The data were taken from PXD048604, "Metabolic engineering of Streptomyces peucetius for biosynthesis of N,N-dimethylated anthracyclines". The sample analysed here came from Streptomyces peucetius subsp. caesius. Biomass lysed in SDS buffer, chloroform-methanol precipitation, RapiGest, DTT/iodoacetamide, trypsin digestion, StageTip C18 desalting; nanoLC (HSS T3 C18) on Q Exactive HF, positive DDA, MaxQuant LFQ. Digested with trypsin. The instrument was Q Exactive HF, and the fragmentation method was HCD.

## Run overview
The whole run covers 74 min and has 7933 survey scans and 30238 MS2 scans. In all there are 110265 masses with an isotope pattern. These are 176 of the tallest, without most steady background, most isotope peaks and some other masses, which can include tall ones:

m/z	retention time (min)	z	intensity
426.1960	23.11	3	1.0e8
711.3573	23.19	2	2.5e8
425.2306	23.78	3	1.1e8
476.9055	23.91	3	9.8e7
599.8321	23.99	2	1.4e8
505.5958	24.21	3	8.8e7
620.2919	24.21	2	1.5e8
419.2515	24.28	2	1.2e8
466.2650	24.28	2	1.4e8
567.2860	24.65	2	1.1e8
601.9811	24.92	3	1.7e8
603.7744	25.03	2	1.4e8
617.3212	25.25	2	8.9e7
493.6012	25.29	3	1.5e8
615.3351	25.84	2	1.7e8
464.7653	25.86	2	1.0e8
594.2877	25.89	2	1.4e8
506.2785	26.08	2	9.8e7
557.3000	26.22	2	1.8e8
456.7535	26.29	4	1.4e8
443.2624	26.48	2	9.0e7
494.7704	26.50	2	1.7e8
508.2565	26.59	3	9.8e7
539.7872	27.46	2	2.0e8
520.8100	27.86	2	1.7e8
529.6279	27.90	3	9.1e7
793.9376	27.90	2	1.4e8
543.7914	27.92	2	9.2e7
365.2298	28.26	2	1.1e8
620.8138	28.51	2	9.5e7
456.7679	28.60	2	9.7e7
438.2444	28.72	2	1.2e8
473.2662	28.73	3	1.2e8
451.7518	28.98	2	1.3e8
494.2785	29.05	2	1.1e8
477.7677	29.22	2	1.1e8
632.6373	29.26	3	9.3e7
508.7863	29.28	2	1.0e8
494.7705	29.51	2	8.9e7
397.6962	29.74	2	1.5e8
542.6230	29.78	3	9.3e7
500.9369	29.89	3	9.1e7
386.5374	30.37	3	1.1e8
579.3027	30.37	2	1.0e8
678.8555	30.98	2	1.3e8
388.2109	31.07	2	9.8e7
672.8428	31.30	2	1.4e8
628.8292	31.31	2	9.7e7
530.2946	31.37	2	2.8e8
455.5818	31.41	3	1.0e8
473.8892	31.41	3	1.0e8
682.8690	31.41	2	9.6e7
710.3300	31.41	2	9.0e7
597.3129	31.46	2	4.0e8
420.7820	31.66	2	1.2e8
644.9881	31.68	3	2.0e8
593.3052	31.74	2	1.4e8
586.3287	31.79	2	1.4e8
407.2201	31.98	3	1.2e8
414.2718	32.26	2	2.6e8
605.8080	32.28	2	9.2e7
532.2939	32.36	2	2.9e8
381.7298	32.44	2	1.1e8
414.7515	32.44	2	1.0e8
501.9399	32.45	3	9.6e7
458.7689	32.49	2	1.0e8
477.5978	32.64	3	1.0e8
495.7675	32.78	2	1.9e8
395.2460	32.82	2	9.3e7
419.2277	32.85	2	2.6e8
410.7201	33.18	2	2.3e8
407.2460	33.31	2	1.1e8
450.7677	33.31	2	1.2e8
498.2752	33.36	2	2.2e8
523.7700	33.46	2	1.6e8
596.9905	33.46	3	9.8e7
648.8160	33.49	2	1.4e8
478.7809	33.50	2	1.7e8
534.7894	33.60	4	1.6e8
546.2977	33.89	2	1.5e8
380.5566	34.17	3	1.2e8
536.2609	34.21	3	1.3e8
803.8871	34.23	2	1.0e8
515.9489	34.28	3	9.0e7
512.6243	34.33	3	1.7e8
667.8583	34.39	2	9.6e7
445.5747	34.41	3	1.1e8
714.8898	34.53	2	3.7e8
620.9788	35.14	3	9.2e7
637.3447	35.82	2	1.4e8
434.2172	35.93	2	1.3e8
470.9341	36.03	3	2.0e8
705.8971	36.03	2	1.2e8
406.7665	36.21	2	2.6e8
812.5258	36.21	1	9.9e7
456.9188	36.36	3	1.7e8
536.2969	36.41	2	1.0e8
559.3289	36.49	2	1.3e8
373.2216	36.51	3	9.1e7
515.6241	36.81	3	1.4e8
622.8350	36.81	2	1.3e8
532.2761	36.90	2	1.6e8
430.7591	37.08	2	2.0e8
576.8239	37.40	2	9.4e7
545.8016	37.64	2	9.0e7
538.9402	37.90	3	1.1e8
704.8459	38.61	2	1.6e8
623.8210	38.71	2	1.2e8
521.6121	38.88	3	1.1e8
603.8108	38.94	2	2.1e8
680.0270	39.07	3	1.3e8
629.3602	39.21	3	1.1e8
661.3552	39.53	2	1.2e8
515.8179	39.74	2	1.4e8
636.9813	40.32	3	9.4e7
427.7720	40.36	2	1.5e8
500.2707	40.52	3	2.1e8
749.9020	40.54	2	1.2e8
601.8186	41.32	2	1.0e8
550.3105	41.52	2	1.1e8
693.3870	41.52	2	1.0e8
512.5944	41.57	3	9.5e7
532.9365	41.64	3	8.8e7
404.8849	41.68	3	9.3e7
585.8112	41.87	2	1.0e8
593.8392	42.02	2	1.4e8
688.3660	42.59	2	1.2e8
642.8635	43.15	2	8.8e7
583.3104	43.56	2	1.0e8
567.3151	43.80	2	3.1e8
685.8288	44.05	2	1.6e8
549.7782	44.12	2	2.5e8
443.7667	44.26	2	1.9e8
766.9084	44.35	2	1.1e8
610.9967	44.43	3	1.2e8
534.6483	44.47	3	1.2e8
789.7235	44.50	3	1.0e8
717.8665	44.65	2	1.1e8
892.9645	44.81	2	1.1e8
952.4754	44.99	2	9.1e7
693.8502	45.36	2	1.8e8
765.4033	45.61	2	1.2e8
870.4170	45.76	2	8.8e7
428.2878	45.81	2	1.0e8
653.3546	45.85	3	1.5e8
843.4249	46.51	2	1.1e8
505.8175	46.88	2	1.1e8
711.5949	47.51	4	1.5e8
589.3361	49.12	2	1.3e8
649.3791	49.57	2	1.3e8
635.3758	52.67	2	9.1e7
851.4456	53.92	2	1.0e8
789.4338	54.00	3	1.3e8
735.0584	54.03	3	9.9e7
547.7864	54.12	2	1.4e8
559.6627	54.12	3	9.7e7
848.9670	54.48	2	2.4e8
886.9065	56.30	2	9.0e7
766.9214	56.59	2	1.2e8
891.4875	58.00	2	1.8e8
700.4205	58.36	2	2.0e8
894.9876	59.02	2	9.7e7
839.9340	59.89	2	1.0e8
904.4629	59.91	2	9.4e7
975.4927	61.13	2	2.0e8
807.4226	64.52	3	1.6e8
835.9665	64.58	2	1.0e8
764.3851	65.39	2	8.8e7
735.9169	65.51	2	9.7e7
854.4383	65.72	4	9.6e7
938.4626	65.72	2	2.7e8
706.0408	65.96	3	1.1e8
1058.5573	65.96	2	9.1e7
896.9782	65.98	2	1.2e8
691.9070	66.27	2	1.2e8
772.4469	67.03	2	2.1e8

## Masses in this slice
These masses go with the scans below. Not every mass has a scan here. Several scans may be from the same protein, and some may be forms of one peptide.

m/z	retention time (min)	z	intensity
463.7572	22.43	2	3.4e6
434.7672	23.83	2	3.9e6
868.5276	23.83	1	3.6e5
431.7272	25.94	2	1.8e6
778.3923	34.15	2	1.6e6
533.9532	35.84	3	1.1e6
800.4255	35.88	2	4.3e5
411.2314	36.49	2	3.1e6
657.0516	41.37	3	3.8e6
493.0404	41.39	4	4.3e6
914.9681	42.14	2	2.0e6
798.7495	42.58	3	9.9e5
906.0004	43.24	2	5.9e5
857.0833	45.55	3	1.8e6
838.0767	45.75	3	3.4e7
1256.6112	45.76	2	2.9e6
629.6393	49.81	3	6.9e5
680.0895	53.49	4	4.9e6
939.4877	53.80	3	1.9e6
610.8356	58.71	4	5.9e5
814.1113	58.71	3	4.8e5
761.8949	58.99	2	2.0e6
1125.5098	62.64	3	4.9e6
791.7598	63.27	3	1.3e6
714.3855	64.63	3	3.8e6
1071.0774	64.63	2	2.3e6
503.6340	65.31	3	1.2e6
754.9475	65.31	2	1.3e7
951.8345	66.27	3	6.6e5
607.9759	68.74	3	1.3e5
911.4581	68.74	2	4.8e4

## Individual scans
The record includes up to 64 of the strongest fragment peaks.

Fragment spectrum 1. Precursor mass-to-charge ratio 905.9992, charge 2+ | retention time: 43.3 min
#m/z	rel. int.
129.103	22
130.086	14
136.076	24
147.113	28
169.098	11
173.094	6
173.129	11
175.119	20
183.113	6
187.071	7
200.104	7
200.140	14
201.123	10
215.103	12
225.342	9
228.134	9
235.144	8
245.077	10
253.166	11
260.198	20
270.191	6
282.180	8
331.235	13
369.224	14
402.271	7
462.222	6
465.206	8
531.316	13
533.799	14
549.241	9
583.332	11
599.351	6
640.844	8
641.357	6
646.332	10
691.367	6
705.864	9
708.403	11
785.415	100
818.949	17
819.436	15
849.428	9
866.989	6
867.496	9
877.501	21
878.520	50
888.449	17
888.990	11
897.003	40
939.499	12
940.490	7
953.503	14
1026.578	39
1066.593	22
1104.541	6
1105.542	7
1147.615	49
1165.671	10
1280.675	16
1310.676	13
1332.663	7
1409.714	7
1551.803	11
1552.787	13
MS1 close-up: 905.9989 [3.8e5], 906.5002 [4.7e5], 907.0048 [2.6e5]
Assignments: 147.113 [y_1 +K], 260.198 [y_2 +L], 331.235 [y_3 +A], 402.271 [y_4 +A], 531.316 [y_5 +E], 646.332 [y_6 +D], 1026.578 [y_10], 270.191 [b_2 +LR], 599.351 [b_5 +TEV], 785.415 [b_7 +AD], 953.503 [b_9 +PA], 1066.593 [b_10 +L], 533.799 [b_10 2+], 1165.671 [b_11 +V], 583.332 [b_11 2+], 1280.675 [b_12 +D], 640.844 [b_12 2+], 1409.714 [b_13 +E], 1551.803 [b_15 +AA], 129.103 [y_1-H2O], 130.086 [y_1-NH3], 253.166 [b_2-NH3], 897.003 [precursor-H2O 2+], 169.098 [internal PA], 187.071 [internal AD], 215.103 [internal VD], 245.077 [internal DE], 282.180 [internal PAL]
Sequences that fit:
1) LRTEVADPALVDEAALK (firm, 99%)

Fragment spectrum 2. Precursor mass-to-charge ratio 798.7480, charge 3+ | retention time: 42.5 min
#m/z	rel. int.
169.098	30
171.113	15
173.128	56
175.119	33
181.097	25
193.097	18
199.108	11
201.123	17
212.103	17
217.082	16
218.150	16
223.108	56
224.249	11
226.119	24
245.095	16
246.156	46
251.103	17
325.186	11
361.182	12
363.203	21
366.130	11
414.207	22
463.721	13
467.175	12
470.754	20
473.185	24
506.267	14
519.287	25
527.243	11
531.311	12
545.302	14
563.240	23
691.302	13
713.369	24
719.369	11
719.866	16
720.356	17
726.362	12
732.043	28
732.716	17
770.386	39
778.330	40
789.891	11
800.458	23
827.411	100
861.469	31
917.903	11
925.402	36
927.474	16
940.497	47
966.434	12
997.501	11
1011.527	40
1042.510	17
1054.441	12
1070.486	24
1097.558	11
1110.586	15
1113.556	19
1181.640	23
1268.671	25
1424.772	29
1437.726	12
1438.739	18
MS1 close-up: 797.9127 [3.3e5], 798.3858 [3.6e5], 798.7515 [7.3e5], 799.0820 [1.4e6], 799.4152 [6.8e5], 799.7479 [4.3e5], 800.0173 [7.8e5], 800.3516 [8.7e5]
Assignments: 175.119 [y_1 +R], 363.203 [y_3 +TS], 519.287 [y_5 +GV], 713.369 [y_7 +GH], 770.386 [y_8 +G], 827.411 [y_9 +G], 414.207 [y_9 2+], 940.497 [y_10 +L], 470.754 [y_10 2+], 1011.527 [y_11 +A], 506.267 [y_11 2+], 1181.640 [y_13 +GL], 1268.671 [y_14 +S], 1424.772 [y_16 +GV], 861.469 [y_19 2+ +PTV], 1097.558 [y_24 2+], 732.043 [y_24 3+], 201.123 [b_2 +TV], 173.128 [a_2], 169.098 [internal PA], 171.113 [internal GL], 181.097 [internal PT-H2O], 199.108 [internal PT], 226.119 [internal PAG], 325.186 [internal VPAG], 473.185 [internal PAGSC(cam)]
Sequences that fit:
1) TVPAGSC(cam)PTVGVSGLALGGGHGVTSR (firm, 99%)

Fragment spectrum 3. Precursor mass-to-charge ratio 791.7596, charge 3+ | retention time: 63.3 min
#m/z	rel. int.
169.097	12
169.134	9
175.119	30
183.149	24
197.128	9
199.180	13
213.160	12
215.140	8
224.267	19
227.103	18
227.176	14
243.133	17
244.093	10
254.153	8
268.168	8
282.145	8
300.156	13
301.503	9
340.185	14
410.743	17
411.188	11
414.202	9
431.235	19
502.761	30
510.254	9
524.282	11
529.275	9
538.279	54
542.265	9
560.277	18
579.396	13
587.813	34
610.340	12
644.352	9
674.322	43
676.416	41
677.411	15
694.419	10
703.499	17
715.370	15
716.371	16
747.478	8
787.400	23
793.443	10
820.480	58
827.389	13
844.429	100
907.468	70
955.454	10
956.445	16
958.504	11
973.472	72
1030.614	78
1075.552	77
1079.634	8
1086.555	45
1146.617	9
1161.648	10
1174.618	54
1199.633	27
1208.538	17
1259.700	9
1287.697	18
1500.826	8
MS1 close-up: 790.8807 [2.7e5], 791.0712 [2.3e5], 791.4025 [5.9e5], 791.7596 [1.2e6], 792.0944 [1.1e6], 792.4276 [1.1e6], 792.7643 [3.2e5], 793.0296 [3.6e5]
Assignments: 175.119 [y_1 +R], 431.235 [y_3 +QQ], 560.277 [y_4 +E], 674.322 [y_5 +N], 787.400 [y_6 +L], 844.429 [y_7 +G], 973.472 [y_8 +E], 1086.555 [y_9 +L], 1199.633 [y_10 +L], 244.093 [b_3 +DGA], 907.468 [b_9], 502.761 [b_10 2+ +P], 1075.552 [b_11 +A], 538.279 [b_11 2+], 1174.618 [b_12 +V], 587.813 [b_12 2+], 1287.697 [b_13 +L], 644.352 [b_13 2+], 542.265 [y_4-H2O], 955.454 [y_8-H2O], 956.445 [y_8-NH3], 529.275 [b_11-H2O 2+], 169.097 [internal AP], 169.134 [internal PV-CO], 197.128 [internal PV], 199.180 [internal LL-CO], 213.160 [internal VL], 215.140 [internal LE-CO], 227.176 [internal LL], 243.133 [internal LE], 268.168 [internal PAV], 282.145 [internal LEG-H2O], 300.156 [internal LEG]
Sequences that fit:
1) DGAPRPVVDPAVLLEGLNEQQR (firm, 99%)

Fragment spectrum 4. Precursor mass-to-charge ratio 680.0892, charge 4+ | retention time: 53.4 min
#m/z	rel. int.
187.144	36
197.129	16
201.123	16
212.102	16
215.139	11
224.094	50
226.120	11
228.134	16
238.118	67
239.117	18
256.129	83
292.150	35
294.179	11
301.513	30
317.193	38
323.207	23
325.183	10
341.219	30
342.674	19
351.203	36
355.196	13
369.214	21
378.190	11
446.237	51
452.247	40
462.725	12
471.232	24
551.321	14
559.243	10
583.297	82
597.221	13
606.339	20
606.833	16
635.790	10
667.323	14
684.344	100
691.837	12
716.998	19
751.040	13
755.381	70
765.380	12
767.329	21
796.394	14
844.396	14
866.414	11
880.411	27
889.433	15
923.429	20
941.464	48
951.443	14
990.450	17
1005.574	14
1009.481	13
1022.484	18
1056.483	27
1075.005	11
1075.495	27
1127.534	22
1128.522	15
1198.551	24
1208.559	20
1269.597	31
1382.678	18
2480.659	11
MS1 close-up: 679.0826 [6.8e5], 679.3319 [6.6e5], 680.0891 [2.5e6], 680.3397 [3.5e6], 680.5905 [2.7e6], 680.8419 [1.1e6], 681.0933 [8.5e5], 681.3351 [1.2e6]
Assignments: -
Sequences that fit: unknown

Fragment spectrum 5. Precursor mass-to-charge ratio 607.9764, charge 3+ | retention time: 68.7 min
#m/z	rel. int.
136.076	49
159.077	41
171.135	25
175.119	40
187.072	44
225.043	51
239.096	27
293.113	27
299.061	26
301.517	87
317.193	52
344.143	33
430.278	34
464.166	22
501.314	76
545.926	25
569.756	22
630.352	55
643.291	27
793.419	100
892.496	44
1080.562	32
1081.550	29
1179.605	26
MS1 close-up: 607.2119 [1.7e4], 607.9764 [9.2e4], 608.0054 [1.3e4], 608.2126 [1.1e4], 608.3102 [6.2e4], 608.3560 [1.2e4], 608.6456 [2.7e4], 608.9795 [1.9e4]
Assignments: 175.119 [y_1 +R], 317.193 [y_3 +AA], 430.278 [y_4 +I], 501.314 [y_5 +A], 630.352 [y_6 +E], 793.419 [y_7 +Y], 892.496 [y_8 +V], 1080.562 [y_10 +GM], 1179.605 [y_11 +V], 187.072 [b_2 +DA], 643.291 [b_6], 159.077 [a_2], 293.113 [internal YE], 344.143 [internal DDL], 136.076 [immonium Y]
Sequences that fit:
1) DADDLLVGMVYEAIAAR (firm, 99%)
From: UDP-N-acetylglucosamine--N-acetylmuramyl-(pentapeptide) pyrophosphoryl-undecaprenol N-acetylglucosamine transferase (murG, A0ABY6I3R8)

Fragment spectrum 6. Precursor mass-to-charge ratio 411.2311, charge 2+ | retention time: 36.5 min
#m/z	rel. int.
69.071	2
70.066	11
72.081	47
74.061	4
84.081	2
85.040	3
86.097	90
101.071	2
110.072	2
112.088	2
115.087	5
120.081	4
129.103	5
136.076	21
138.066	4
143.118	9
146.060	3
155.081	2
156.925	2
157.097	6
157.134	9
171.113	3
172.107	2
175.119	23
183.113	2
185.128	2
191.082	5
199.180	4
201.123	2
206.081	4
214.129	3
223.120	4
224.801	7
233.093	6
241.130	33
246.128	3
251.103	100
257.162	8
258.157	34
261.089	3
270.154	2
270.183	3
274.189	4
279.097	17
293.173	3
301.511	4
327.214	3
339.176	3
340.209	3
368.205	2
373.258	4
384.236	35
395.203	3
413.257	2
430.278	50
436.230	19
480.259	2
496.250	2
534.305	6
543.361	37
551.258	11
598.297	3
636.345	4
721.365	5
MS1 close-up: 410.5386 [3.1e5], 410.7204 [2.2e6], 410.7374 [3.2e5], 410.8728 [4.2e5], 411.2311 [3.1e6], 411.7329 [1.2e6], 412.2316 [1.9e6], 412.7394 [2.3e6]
Assignments: 175.119 [y_1 +R], 274.189 [y_2 +V], 373.258 [y_3 +V], 430.278 [y_4 +G], 543.361 [y_5 +L], 279.097 [b_2 +DY], 257.162 [y_2-NH3], 413.257 [y_4-NH3], 261.089 [b_2-H2O], 251.103 [a_2], 129.103 [internal GV-CO], 143.118 [internal LG-CO], 157.097 [internal GV], 171.113 [internal LG], 270.183 [internal LGV], 72.081 [immonium V], 86.097 [immonium L/I], 112.088 [immonium R-NH3], 136.076 [immonium Y]
Sequences that fit:
1) DYLGVVR (firm, 99%)

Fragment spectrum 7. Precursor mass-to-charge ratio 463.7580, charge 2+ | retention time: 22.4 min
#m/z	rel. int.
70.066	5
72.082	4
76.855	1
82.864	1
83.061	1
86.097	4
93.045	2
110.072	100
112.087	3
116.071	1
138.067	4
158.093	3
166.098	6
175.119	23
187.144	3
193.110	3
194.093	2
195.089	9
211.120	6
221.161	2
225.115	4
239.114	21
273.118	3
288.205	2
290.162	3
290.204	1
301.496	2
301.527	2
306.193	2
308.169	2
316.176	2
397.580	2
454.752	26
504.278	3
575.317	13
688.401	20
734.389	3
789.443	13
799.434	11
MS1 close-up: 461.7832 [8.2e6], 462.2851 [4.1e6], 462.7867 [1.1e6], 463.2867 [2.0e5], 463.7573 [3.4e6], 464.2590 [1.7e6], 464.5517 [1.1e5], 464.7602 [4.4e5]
Assignments: 175.119 [y_1 +R], 504.278 [y_4 +TLD], 575.317 [y_5 +A], 688.401 [y_6 +I], 789.443 [y_7 +T], 239.114 [b_2 +HT], 158.093 [y_1-NH3], 273.118 [y_2-NH3], 734.389 [b_7-H2O], 211.120 [a_2], 454.752 [precursor-H2O 2+], 86.097 [immonium L/I], 110.072 [immonium H], 112.087 [immonium R-NH3]
Sequences that fit:
1) HTIATLDR (firm, 99%)
From: UDP-N-acetylglucosamine--N-acetylmuramyl-(pentapeptide) pyrophosphoryl-undecaprenol N-acetylglucosamine transferase (murG, A0ABY6I3R8)

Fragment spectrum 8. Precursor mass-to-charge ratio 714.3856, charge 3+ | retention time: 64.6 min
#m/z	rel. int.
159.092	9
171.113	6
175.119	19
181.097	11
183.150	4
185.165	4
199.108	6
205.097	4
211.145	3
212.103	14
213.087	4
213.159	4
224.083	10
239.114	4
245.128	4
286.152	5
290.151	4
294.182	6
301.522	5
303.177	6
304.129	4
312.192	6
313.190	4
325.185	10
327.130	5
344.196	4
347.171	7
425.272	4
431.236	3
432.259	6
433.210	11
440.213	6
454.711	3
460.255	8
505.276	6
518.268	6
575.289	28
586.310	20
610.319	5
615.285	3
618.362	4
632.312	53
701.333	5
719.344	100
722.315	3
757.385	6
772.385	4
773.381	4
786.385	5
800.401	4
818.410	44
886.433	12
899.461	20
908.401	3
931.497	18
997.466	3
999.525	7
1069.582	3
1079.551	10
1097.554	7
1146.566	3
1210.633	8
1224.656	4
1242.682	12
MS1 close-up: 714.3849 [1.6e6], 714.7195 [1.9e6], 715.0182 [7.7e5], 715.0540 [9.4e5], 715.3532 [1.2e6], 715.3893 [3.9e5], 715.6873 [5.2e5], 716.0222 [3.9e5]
Assignments: 175.119 [y_1 +R], 303.177 [y_3 +GA], 431.236 [y_4 +Q], 518.268 [y_5 +S], 632.312 [y_7 +GG], 719.344 [y_8 +S], 818.410 [y_9 +V], 931.497 [y_10 +L], 1242.682 [y_13 +PTL], 290.151 [b_3 +AAF], 347.171 [b_4 +G], 460.255 [b_5 +L], 575.289 [b_6 +D], 786.385 [b_8 +PN], 899.461 [b_9 +L], 1097.554 [b_11 +PT], 286.152 [y_3-NH3], 615.285 [y_7-NH3], 701.333 [y_8-H2O], 800.401 [y_9-H2O], 1079.551 [b_11-H2O], 432.259 [a_5], 171.113 [internal GL], 181.097 [internal PT-H2O], 183.150 [internal LP-CO], 185.165 [internal LV-CO], 199.108 [internal PT], 205.097 [internal FG], 211.145 [internal LP], 212.103 [internal PN], 213.087 [internal DP], 213.159 [internal LV], 294.182 [internal LPT-H2O], 312.192 [internal LPT], 325.185 [internal PNL], 327.130 [internal DPN], 433.210 [internal FGLD], 440.213 [internal LDPN]
Sequences that fit:
1) AAFGLDPNLPTLLVSGGSQGAR (firm, 99%)
From: UDP-N-acetylglucosamine--N-acetylmuramyl-(pentapeptide) pyrophosphoryl-undecaprenol N-acetylglucosamine transferase (murG, A0ABY6I3R8)

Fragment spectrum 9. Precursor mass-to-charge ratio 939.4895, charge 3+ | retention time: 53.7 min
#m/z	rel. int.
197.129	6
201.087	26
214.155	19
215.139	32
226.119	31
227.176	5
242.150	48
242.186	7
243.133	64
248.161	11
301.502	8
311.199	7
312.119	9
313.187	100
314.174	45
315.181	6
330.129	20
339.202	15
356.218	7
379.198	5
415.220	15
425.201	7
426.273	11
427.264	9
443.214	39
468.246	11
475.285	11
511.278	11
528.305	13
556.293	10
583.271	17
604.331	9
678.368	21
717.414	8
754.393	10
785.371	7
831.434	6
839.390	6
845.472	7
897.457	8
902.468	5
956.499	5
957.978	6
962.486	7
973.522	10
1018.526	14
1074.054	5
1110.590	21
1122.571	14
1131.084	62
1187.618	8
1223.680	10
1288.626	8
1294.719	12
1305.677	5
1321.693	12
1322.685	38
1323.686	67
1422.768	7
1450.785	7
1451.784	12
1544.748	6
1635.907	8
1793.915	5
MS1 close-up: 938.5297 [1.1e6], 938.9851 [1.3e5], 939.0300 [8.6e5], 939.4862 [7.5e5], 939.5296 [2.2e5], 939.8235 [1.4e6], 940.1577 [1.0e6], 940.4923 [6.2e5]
Assignments: 248.161 [y_2 +TK], 475.285 [y_4 +QV], 604.331 [y_5 +E], 717.414 [y_6 +L], 845.472 [y_7 +Q], 973.522 [y_8 +Q], 1110.590 [y_9 +H], 1223.680 [y_10 +L], 1294.719 [y_11 +A], 1422.768 [y_12 +Q], 1793.915 [y_15 +DQQ], 897.457 [y_15 2+], 1018.526 [y_17 2+ +LE], 1131.084 [y_19 2+ +PQ], 1187.618 [y_20 2+ +L], 243.133 [b_2 +LE], 314.174 [b_3 +A], 443.214 [b_4 +E], 556.293 [b_5 +L], 956.499 [y_8-NH3], 831.434 [y_14-NH3 2+], 1074.054 [y_18-NH3 2+], 1122.571 [y_19-NH3 2+], 425.201 [b_4-H2O], 215.139 [a_2], 415.220 [a_4], 528.305 [a_5], 201.087 [internal EA], 214.155 [internal QL-CO], 226.119 [internal PQ], 242.150 [internal QL], 312.119 [internal EAE-H2O], 313.187 [internal QAL], 330.129 [internal EAE], 339.202 [internal LPQ], 468.246 [internal ELPQ], 583.271 [internal PQLED]
Sequences that fit:
1) LEAELPQLEDQQQALHQQLEQVTK (firm, 99%)

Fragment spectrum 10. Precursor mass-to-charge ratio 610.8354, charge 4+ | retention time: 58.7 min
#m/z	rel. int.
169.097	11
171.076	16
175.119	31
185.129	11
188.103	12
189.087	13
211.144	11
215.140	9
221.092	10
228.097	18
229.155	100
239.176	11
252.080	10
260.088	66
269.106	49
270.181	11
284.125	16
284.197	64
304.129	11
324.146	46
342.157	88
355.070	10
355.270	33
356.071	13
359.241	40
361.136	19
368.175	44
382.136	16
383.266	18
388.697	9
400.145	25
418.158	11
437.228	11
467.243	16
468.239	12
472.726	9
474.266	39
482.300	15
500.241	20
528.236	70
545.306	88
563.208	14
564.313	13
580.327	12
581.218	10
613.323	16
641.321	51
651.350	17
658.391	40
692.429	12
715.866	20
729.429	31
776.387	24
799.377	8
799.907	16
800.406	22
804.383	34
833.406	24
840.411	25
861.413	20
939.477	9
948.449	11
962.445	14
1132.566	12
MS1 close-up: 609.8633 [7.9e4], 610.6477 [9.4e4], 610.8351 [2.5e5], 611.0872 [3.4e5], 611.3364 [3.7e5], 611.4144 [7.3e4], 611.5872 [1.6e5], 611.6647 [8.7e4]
Assignments: 175.119 [y_1 +R], 359.241 [y_3 +AL], 474.266 [y_4 +D], 545.306 [y_5 +A], 658.391 [y_6 +L], 729.429 [y_7 +A], 269.106 [b_2 +MH], 368.175 [b_3 +V], 467.243 [b_4 +V], 580.327 [b_5 +L], 651.350 [b_14 2+], 715.866 [b_15 2+ +E], 799.907 [b_17 2+ +PA], 284.197 [internal VLA], 383.266 [internal VVLA], 800.406 [b_17 2+ M+1]
Sequences that fit:
1) MHVVLAGGGTAGHIEPALALADALR (firm, 99%)
From: UDP-N-acetylglucosamine--N-acetylmuramyl-(pentapeptide) pyrophosphoryl-undecaprenol N-acetylglucosamine transferase (murG, A0ABY6I3R8)

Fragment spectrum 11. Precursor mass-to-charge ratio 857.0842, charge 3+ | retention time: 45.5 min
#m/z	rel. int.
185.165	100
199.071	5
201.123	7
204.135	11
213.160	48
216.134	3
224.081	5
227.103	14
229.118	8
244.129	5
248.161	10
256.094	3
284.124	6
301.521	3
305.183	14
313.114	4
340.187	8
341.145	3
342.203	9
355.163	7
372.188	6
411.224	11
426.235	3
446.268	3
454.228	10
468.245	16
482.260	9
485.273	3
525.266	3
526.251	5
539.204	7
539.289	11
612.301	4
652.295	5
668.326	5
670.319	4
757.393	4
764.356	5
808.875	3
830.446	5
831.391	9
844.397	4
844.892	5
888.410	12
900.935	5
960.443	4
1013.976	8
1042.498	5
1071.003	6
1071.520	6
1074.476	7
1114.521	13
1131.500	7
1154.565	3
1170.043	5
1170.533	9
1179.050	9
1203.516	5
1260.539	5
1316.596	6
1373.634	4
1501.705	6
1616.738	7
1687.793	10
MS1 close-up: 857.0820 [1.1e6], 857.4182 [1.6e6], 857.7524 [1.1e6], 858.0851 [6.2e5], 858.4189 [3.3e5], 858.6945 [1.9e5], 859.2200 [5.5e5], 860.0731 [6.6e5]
Assignments: 204.135 [y_1 +K(cam)], 305.183 [y_2 +T], 468.245 [y_3 +Y], 539.289 [y_4 +A], 668.326 [y_5 +E], 831.391 [y_6 +Y], 888.410 [y_7 +G], 1131.500 [y_9 +NE], 1260.539 [y_10 +E], 1373.634 [y_11 +L], 1501.705 [y_12 +K], 1616.738 [y_13 +D], 808.875 [y_13 2+], 1687.793 [y_14 +A], 844.397 [y_14 2+], 900.935 [y_15 2+ +L], 1013.976 [y_17 2+ +PE], 1042.498 [y_18 2+ +G], 1071.003 [y_19 2+ +G], 1114.521 [y_20 2+ +S], 1179.050 [y_21 2+ +E], 213.160 [b_2 +IV], 342.203 [b_3 +E], 1170.043 [y_21-H2O 2+], 1170.533 [y_21-NH3 2+], 411.224 [b_4-H2O], 525.266 [b_6-H2O], 185.165 [a_2], 201.123 [internal VE-CO], 216.134 [internal DK-CO], 227.103 [internal PE], 229.118 [internal VE], 244.129 [internal DK], 284.124 [internal GPE], 340.187 [internal PEL], 341.145 [internal GGPE], 485.273 [internal KLEN], 526.251 [internal PELAD], 844.892 [y_14 2+ M+1]
Sequences that fit:
1) IVESGGPELADKLENEGYEAYTK(cam) (fair, 70%)

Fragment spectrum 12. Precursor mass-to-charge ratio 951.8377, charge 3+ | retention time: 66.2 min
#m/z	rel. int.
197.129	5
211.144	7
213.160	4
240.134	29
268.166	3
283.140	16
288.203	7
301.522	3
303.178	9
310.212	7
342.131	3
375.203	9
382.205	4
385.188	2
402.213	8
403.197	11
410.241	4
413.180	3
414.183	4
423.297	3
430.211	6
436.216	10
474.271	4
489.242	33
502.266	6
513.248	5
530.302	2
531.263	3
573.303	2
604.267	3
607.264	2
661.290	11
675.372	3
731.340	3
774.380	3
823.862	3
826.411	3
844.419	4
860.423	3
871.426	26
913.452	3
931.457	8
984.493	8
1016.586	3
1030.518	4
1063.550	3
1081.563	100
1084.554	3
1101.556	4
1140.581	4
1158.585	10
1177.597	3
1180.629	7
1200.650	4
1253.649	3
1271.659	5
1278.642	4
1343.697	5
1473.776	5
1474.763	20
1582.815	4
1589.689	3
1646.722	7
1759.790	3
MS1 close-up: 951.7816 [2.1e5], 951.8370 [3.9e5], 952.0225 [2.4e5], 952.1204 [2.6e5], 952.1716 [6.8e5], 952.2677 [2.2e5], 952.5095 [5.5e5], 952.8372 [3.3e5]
Assignments: 303.178 [y_2 +QR], 489.242 [y_4 +GE], 604.267 [y_5 +N(deam)], 661.290 [y_6 +G], 774.380 [y_7 +I], 871.426 [y_8 +P], 436.216 [y_8 2+], 1081.563 [y_10 +PL], 1180.629 [y_11 +V], 1343.697 [y_12 +Y], 1582.815 [y_15 +PAA], 531.263 [b_6], 731.340 [b_8 +AE], 844.419 [b_9 +L], 931.457 [b_10 +S], 1101.556 [b_12 +AV], 1158.585 [b_13 +G], 1271.659 [b_14 +L], 1063.550 [y_10-H2O], 414.183 [b_5-H2O], 513.248 [b_6-H2O], 826.411 [b_9-H2O], 913.452 [b_10-H2O], 1140.581 [b_13-H2O], 1253.649 [b_14-H2O], 197.129 [internal VP], 211.144 [internal LP], 240.134 [internal PAA], 268.166 [internal GLP], 310.212 [internal VPL], 403.197 [internal PAAY], 502.266 [internal PAAYV]
Sequences that fit:
1) AGAMTVAELSAVGLPAAYVPLPIGN(deam)GEQR (firm, 98%)
From: UDP-N-acetylglucosamine--N-acetylmuramyl-(pentapeptide) pyrophosphoryl-undecaprenol N-acetylglucosamine transferase (murG, A0ABY6I3R8)

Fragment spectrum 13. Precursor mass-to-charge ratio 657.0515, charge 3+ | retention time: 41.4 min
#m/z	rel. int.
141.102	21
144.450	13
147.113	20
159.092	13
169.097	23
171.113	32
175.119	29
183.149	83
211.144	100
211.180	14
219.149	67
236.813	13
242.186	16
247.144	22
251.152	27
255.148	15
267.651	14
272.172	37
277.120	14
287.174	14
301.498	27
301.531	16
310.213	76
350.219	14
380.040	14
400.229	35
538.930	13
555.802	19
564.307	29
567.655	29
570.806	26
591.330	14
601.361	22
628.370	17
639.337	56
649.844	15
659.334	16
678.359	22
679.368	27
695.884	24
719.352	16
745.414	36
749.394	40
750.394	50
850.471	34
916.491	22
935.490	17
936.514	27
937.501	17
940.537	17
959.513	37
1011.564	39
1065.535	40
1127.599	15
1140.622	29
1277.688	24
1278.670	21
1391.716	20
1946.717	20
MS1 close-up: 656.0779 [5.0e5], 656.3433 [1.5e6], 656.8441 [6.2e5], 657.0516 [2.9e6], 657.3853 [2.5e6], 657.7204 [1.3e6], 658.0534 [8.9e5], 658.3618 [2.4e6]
Assignments: 147.113 [y_1 +K], 940.537 [y_9], 1011.564 [y_10 +A], 1140.622 [y_11 +E], 570.806 [y_11 2+], 1277.688 [y_12 +H], 639.337 [y_12 2+], 695.884 [y_13 2+ +I], 745.414 [y_14 2+ +V], 850.471 [y_16 2+ +PI], 171.113 [b_2 +LG], 242.186 [a_3], 310.213 [internal VPI], 350.219 [internal VIH]
Sequences that fit:
1) LGVPIVIHEANARPGLANK (firm, 99%)
From: UDP-N-acetylglucosamine--N-acetylmuramyl-(pentapeptide) pyrophosphoryl-undecaprenol N-acetylglucosamine transferase (murG, A0ABY6I3R8)

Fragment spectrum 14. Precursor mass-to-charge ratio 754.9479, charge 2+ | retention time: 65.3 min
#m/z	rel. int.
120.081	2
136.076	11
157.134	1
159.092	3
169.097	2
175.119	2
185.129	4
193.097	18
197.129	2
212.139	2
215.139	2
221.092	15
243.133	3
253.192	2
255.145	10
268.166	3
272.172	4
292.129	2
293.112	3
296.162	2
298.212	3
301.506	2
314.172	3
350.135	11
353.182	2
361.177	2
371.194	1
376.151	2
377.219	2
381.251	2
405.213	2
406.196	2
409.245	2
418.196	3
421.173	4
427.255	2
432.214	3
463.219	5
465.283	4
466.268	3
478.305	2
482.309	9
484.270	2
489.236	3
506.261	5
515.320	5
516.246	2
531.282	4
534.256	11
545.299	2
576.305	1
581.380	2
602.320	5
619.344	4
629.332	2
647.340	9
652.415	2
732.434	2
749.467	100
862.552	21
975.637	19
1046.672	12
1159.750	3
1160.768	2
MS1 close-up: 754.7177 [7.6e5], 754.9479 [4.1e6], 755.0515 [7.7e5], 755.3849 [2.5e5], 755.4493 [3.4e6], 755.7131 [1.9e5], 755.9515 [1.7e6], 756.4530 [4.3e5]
Assignments: 175.119 [y_1 +R], 272.172 [y_2 +P], 482.309 [y_4 +PL], 581.380 [y_5 +V], 652.415 [y_6 +A], 749.467 [y_7 +P], 862.552 [y_8 +I], 975.637 [y_9 +L], 1046.672 [y_10 +A], 1159.750 [y_11 +L], 221.092 [b_2 +GY], 350.135 [b_3 +E], 463.219 [b_4 +L], 534.256 [b_5 +A], 647.340 [b_6 +L], 255.145 [y_2-NH3], 465.283 [y_4-NH3], 732.434 [y_7-NH3], 516.246 [b_5-H2O], 629.332 [b_6-H2O], 193.097 [a_2], 506.261 [a_5], 619.344 [a_6], 157.134 [internal LA-CO], 169.097 [internal PA], 185.129 [internal LA], 197.129 [internal VP], 215.139 [internal EL-CO], 243.133 [internal EL], 268.166 [internal PAV], 293.112 [internal YE], 296.162 [internal ELA-H2O], 298.212 [internal LAL], 314.172 [internal ELA], 381.251 [internal IPAV], 406.196 [internal YEL], 427.255 [internal ELAL], 478.305 [internal PAVPL], 136.076 [immonium Y]
Sequences that fit:
1) GYELALIPAVPLPR (firm, 99%)
From: UDP-N-acetylglucosamine--N-acetylmuramyl-(pentapeptide) pyrophosphoryl-undecaprenol N-acetylglucosamine transferase (murG, A0ABY6I3R8)

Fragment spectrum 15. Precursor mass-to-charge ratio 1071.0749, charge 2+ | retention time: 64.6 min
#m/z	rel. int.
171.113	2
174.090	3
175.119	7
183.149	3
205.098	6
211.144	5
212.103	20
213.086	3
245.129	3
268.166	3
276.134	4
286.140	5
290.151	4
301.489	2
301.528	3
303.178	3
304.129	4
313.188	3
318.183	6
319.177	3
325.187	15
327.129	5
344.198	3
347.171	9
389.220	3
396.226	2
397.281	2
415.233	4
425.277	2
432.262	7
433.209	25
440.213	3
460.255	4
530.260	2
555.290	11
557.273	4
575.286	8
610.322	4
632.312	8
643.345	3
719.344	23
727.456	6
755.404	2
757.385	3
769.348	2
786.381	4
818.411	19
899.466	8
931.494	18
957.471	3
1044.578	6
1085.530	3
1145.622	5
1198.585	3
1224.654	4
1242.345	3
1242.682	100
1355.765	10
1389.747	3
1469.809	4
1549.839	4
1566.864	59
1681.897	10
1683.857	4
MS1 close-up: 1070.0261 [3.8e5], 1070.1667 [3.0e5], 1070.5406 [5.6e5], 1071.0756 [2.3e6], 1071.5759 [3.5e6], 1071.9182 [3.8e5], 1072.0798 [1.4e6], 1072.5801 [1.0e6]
The same neutral mass as scan 8, in a different charge state and at about the same time. The peaks in common include scan 8's b_9, y_1, y_3, y_7, y_8, y_9, y_10 and y_13.
Assignments: 175.119 [y_1 +R], 303.178 [y_3 +GA], 632.312 [y_7], 719.344 [y_8 +S], 818.411 [y_9 +V], 931.494 [y_10 +L], 1044.578 [y_11 +L], 1145.622 [y_12 +T], 1242.682 [y_13 +P], 1355.765 [y_14 +L], 1469.809 [y_15 +N], 1681.897 [y_17 +DP], 290.151 [b_3 +AAF], 347.171 [b_4 +G], 460.255 [b_5 +L], 575.286 [b_6 +D], 786.381 [b_8 +PN], 899.466 [b_9 +L], 1566.864 [b_16], 1224.654 [y_13-H2O], 557.273 [b_6-H2O], 769.348 [b_8-NH3], 1549.839 [b_16-NH3], 319.177 [a_4], 432.262 [a_5], 171.113 [internal GL], 183.149 [internal LP-CO], 205.098 [internal FG], 211.144 [internal LP], 212.103 [internal PN], 213.086 [internal DP], 276.134 [internal AFG], 286.140 [internal GLD], 318.183 [internal FGL], 325.187 [internal PNL], 327.129 [internal DPN], 389.220 [internal AFGL], 425.277 [internal LPTL], 433.209 [internal FGLD], 440.213 [internal LDPN]
Sequences that fit:
1) AAFGLDPNLPTLLVSGGSQGAR (firm, 99%)
From: UDP-N-acetylglucosamine--N-acetylmuramyl-(pentapeptide) pyrophosphoryl-undecaprenol N-acetylglucosamine transferase (murG, A0ABY6I3R8)

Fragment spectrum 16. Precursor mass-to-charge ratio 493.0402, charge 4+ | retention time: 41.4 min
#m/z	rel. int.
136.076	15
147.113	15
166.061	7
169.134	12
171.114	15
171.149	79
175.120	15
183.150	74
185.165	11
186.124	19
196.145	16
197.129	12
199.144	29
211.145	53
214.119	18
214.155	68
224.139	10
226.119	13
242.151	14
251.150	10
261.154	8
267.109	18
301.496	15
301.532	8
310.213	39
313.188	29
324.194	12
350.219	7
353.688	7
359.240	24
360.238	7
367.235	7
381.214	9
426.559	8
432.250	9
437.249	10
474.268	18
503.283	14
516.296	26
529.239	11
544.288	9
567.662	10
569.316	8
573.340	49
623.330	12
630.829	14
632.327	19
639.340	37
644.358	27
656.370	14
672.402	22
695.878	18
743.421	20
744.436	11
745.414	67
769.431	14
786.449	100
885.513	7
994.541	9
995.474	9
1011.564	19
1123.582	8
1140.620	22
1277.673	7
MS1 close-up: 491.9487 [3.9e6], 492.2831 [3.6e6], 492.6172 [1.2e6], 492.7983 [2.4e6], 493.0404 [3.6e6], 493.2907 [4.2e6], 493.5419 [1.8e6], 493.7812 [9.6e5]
The same neutral mass as scan 13, at another charge and at about the same time. The peaks in common include scan 13's b_2, y_1, y_10, y_11, y_12, y_12 2+, y_13 2+ and y_14 2+.
Assignments: 147.113 [y_1 +K], 261.154 [y_2 +N], 1011.564 [y_10], 1140.620 [y_11 +E], 1277.673 [y_12 +H], 639.340 [y_12 2+], 426.559 [y_12 3+], 695.878 [y_13 2+ +I], 745.414 [y_14 2+ +V], 171.114 [b_2 +LG], 367.235 [b_4 +VP], 994.541 [y_10-NH3], 1123.582 [y_11-NH3], 630.829 [y_12-NH3 2+]
Sequences that fit:
1) LGVPIVIHEANARPGLANK (firm, 99%)
From: UDP-N-acetylglucosamine--N-acetylmuramyl-(pentapeptide) pyrophosphoryl-undecaprenol N-acetylglucosamine transferase (murG, A0ABY6I3R8)

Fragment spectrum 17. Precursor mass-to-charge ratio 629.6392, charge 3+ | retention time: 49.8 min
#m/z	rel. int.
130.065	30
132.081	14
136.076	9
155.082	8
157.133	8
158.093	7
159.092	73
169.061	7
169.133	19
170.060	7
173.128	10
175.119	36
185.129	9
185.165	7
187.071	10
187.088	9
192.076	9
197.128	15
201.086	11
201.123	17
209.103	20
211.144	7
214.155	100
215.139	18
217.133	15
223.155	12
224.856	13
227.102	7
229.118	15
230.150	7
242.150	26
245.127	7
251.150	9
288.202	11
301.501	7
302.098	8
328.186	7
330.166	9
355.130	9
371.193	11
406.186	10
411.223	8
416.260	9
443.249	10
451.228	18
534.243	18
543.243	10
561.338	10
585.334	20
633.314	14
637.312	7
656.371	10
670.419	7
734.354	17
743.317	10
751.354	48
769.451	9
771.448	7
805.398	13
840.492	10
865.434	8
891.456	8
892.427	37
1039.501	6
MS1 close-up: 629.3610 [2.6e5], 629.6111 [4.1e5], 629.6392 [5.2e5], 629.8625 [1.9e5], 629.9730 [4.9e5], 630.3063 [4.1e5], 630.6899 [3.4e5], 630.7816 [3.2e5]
Assignments: 175.119 [y_1 +R], 406.186 [y_3 +AC(cam)], 534.243 [y_4 +Q], 633.314 [y_5 +V], 734.354 [y_6 +T], 805.398 [y_7 +A], 892.427 [y_8 +S], 1039.501 [y_9 +F], 251.150 [b_2 +HI], 451.228 [b_4 +AE], 637.312 [b_5 +W], 751.354 [b_6 +N], 158.093 [y_1-NH3], 223.155 [a_2], 159.092 [immonium W]
Sequences that fit:
1) HIAEWNPFSATVQAC(cam)R (firm, 99%)
From: Transport permease protein (OGH68_23210, A0ABY6IDR8)
Probably mixed in: AGKVPADPELAALAPAELR (3+, m/z 630.36): 288.202 [y_2], 585.334 [y_5], 656.371 [y_6], 769.451 [y_7], 840.492 [y_8]

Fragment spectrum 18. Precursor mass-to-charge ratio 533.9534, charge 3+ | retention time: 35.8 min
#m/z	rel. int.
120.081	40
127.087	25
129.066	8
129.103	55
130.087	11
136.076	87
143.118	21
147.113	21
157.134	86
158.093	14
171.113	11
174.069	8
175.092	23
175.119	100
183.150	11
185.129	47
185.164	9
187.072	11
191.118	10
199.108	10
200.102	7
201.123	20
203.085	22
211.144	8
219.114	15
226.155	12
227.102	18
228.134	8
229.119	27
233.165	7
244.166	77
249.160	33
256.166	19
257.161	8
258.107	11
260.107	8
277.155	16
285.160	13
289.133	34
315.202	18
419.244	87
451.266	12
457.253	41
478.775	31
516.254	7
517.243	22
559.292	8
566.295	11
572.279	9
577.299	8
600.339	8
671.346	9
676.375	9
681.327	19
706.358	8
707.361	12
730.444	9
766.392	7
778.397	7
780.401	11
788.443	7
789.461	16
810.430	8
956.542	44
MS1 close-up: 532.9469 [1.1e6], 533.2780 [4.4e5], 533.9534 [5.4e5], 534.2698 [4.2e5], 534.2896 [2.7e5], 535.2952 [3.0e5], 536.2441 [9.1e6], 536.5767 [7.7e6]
Assignments: 147.113 [y_1 +K], 730.444 [y_6], 956.542 [y_8 +PE], 478.775 [y_8 2+], 185.129 [b_2 +AL], 256.166 [b_3 +A], 129.103 [y_1-H2O], 130.087 [y_1-NH3], 157.134 [a_2]
Sequences that fit:
1) ALAMAGEPEVQKLDK (good, 90%)
From: Tetratricopeptide repeat protein (OGH68_07745, A0ABY6I315)

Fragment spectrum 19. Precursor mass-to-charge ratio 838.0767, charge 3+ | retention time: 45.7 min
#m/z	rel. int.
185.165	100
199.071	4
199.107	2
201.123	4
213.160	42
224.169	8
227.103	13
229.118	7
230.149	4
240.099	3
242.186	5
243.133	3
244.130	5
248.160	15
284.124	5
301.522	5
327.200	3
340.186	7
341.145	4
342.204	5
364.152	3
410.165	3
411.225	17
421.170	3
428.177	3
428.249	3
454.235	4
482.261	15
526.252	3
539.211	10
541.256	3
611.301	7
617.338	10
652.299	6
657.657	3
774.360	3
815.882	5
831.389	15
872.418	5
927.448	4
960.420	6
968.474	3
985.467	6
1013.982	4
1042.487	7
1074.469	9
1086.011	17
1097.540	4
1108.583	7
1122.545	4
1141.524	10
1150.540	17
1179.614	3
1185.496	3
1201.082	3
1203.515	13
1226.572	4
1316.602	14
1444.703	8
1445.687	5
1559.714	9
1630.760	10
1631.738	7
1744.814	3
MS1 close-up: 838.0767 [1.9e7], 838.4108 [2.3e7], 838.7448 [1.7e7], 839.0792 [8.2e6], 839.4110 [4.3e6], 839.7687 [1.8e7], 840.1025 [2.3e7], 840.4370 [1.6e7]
Assignments: 248.160 [y_2 +TK], 411.225 [y_3 +Y], 482.261 [y_4 +A], 611.301 [y_5 +E], 774.360 [y_6 +Y], 831.389 [y_7 +G], 960.420 [y_8 +E], 1074.469 [y_9 +N], 1203.515 [y_10 +E], 1316.602 [y_11 +L], 1444.703 [y_12 +K], 1559.714 [y_13 +D], 1630.760 [y_14 +A], 815.882 [y_14 2+], 872.418 [y_15 2+ +L], 985.467 [y_17 2+ +PE], 1013.982 [y_18 2+ +G], 1042.487 [y_19 2+ +G], 1086.011 [y_20 2+ +S], 1150.540 [y_21 2+ +E], 213.160 [b_2 +IV], 342.204 [b_3 +E], 230.149 [y_2-H2O], 1185.496 [y_10-H2O], 1141.524 [y_21-H2O 2+], 185.165 [a_2], 199.107 [internal PE-CO], 201.123 [internal VE-CO], 227.103 [internal PE], 229.118 [internal VE], 242.186 [internal KL], 243.133 [internal EL], 244.130 [internal DK], 284.124 [internal GPE], 340.186 [internal PEL], 341.145 [internal GGPE], 364.152 [internal YEA], 421.170 [internal GYEA], 428.249 [internal LADK], 526.252 [internal PELAD]
Sequences that fit:
1) IVESGGPELADKLENEGYEAYTK (firm, 99%)

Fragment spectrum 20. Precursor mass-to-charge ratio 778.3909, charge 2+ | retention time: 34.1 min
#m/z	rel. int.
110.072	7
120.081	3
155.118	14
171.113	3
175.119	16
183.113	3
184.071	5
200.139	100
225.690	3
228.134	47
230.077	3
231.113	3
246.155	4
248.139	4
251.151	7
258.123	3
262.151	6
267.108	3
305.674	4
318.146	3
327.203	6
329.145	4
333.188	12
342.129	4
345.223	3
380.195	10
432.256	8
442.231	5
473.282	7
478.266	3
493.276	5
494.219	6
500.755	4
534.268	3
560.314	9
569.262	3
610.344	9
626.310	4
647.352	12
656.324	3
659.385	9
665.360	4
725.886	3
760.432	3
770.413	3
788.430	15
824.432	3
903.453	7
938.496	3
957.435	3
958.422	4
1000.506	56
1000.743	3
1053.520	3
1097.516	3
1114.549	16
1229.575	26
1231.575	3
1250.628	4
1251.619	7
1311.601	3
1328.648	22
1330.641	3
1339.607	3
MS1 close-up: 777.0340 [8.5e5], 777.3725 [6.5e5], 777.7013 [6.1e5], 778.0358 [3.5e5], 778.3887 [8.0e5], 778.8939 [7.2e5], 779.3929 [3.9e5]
Assignments: 175.119 [y_1 +R], 262.151 [y_2 +S], 333.188 [y_3 +A], 432.256 [y_4 +V], 560.314 [y_5 +Q], 659.385 [y_6 +V], 788.430 [y_7 +E], 903.453 [y_8 +D], 1000.506 [y_9 +P], 500.755 [y_9 2+], 1114.549 [y_10 +N], 1229.575 [y_11 +D], 1328.648 [y_12 +V], 228.134 [b_2 +(cam)-GI], 327.203 [b_3 +V], 442.231 [b_4 +D], 770.413 [y_7-H2O], 1097.516 [y_10-NH3], 200.139 [a_2], 171.113 [internal VA], 230.077 [internal DN], 329.145 [internal VDN], 342.129 [internal PDE]
Sequences that fit:
1) (cam)-GIVDNPDEVQVASR (fair, 70%)

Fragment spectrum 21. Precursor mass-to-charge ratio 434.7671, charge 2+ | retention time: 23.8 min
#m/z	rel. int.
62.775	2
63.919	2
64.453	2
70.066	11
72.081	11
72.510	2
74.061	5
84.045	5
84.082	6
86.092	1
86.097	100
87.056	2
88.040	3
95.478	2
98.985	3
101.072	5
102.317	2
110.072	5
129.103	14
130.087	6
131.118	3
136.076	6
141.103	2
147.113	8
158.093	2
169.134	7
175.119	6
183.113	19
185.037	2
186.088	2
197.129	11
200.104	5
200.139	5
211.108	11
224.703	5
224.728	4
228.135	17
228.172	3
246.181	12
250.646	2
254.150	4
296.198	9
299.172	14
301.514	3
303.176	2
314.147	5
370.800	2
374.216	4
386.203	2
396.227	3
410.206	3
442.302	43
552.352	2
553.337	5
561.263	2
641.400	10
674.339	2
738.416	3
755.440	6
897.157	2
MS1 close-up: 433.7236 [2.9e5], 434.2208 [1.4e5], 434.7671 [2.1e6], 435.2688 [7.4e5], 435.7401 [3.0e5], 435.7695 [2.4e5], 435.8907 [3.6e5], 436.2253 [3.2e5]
Assignments: 147.113 [y_1 +K], 246.181 [y_2 +V], 442.302 [y_4 +PV], 641.400 [y_6 +AQ], 755.440 [y_7 +N], 228.135 [b_2 +LN], 299.172 [b_3 +A], 129.103 [y_1-H2O], 130.087 [y_1-NH3], 228.172 [y_2-H2O], 553.337 [y_5-NH3], 738.416 [y_7-NH3], 211.108 [b_2-NH3], 410.206 [b_4-NH3], 200.139 [a_2], 158.093 [internal NA-CO], 169.134 [internal PV-CO], 186.088 [internal NA], 197.129 [internal PV], 200.104 [internal AQ], 296.198 [internal PVV], 314.147 [internal NAQ], 396.227 [internal AQPV], 70.066 [immonium P], 72.081 [immonium V], 84.045 [immonium Q-NH3], 84.082 [immonium K-NH3], 86.097 [immonium L/I], 87.056 [immonium N], 101.072 [immonium Q]
Sequences that fit:
1) LNAQPVVK (firm, 99%)
From: UDP-N-acetylglucosamine--N-acetylmuramyl-(pentapeptide) pyrophosphoryl-undecaprenol N-acetylglucosamine transferase (murG, A0ABY6I3R8)

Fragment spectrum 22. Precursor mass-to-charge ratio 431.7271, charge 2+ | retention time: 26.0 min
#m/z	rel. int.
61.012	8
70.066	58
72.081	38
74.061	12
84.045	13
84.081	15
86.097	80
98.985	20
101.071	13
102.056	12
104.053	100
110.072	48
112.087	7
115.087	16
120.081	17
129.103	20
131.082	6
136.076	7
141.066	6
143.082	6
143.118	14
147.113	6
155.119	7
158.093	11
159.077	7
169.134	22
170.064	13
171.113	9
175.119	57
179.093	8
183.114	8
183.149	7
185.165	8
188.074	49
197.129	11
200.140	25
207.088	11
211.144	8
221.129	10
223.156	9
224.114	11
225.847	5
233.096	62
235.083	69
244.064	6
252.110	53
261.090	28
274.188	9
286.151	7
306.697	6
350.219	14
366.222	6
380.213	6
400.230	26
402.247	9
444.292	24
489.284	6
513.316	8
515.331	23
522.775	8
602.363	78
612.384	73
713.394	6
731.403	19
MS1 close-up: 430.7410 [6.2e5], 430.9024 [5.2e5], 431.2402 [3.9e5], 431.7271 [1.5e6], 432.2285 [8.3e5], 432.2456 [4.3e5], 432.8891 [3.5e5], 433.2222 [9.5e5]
Assignments: 175.119 [y_1 +R], 274.188 [y_2 +V], 444.292 [y_4 +GL], 515.331 [y_5 +A], 602.363 [y_6 +S], 731.403 [y_7 +E], 261.090 [b_2 +ME], 158.093 [y_1-NH3], 713.394 [y_7-H2O], 233.096 [a_2], 72.081 [immonium V], 84.045 [immonium E-H2O], 86.097 [immonium L/I], 102.056 [immonium E], 104.053 [immonium M], 112.087 [immonium R-NH3]
Sequences that fit:
1) MESAGLVR (firm, 99%)

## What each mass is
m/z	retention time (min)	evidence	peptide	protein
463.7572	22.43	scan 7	HTIATLDR	murG
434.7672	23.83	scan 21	LNAQPVVK	murG
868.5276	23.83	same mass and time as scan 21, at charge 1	LNAQPVVK	murG
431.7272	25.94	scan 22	MESAGLVR	-
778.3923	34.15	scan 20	(cam)-GIVDNPDEVQVASR (uncertain)	-
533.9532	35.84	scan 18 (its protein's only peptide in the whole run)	ALAMAGEPEVQKLDK	Tetratricopeptide repeat protein (A0ABY6I315) (rests on one peptide)
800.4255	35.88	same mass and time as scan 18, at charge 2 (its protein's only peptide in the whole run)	ALAMAGEPEVQKLDK	Tetratricopeptide repeat protein (A0ABY6I315) (rests on one peptide)
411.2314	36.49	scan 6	DYLGVVR	-
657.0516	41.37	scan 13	LGVPIVIHEANARPGLANK	murG
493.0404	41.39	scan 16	LGVPIVIHEANARPGLANK	murG
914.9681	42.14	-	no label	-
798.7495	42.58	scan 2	TVPAGSC(cam)PTVGVSGLALGGGHGVTSR	-
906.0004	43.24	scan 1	LRTEVADPALVDEAALK	-
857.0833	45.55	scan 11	IVESGGPELADKLENEGYEAYTK(cam) (uncertain)	-
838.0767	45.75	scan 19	IVESGGPELADKLENEGYEAYTK	-
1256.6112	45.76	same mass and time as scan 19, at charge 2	IVESGGPELADKLENEGYEAYTK	-
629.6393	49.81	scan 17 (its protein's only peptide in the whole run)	HIAEWNPFSATVQAC(cam)R	Transport permease protein (A0ABY6IDR8) (rests on one peptide)
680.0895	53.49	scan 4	no label	-
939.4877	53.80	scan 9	LEAELPQLEDQQQALHQQLEQVTK	-
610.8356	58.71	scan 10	MHVVLAGGGTAGHIEPALALADALR	murG
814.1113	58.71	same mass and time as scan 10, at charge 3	MHVVLAGGGTAGHIEPALALADALR	murG
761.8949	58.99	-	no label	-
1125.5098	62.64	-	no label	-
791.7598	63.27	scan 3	DGAPRPVVDPAVLLEGLNEQQR	-
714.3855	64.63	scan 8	AAFGLDPNLPTLLVSGGSQGAR	murG
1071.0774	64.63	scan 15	AAFGLDPNLPTLLVSGGSQGAR	murG
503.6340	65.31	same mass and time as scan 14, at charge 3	GYELALIPAVPLPR	murG
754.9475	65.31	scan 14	GYELALIPAVPLPR	murG
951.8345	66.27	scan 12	AGAMTVAELSAVGLPAAYVPLPIGN(deam)GEQR	murG
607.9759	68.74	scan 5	DADDLLVGMVYEAIAAR	murG
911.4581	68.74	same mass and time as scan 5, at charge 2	DADDLLVGMVYEAIAAR	murG

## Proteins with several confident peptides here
- Scans 5, 7, 8, 10, 12, 13, 14, 15, 16 and 21: 8 peptides of UDP-N-acetylglucosamine--N-acetylmuramyl-(pentapeptide) pyrophosphoryl-undecaprenol N-acetylglucosamine transferase (murG, A0ABY6I3R8). These scans cover residues 1-25, 51-64, 114-132, 162-169, 178-199, 264-300 and 345-361 of its 364 residues.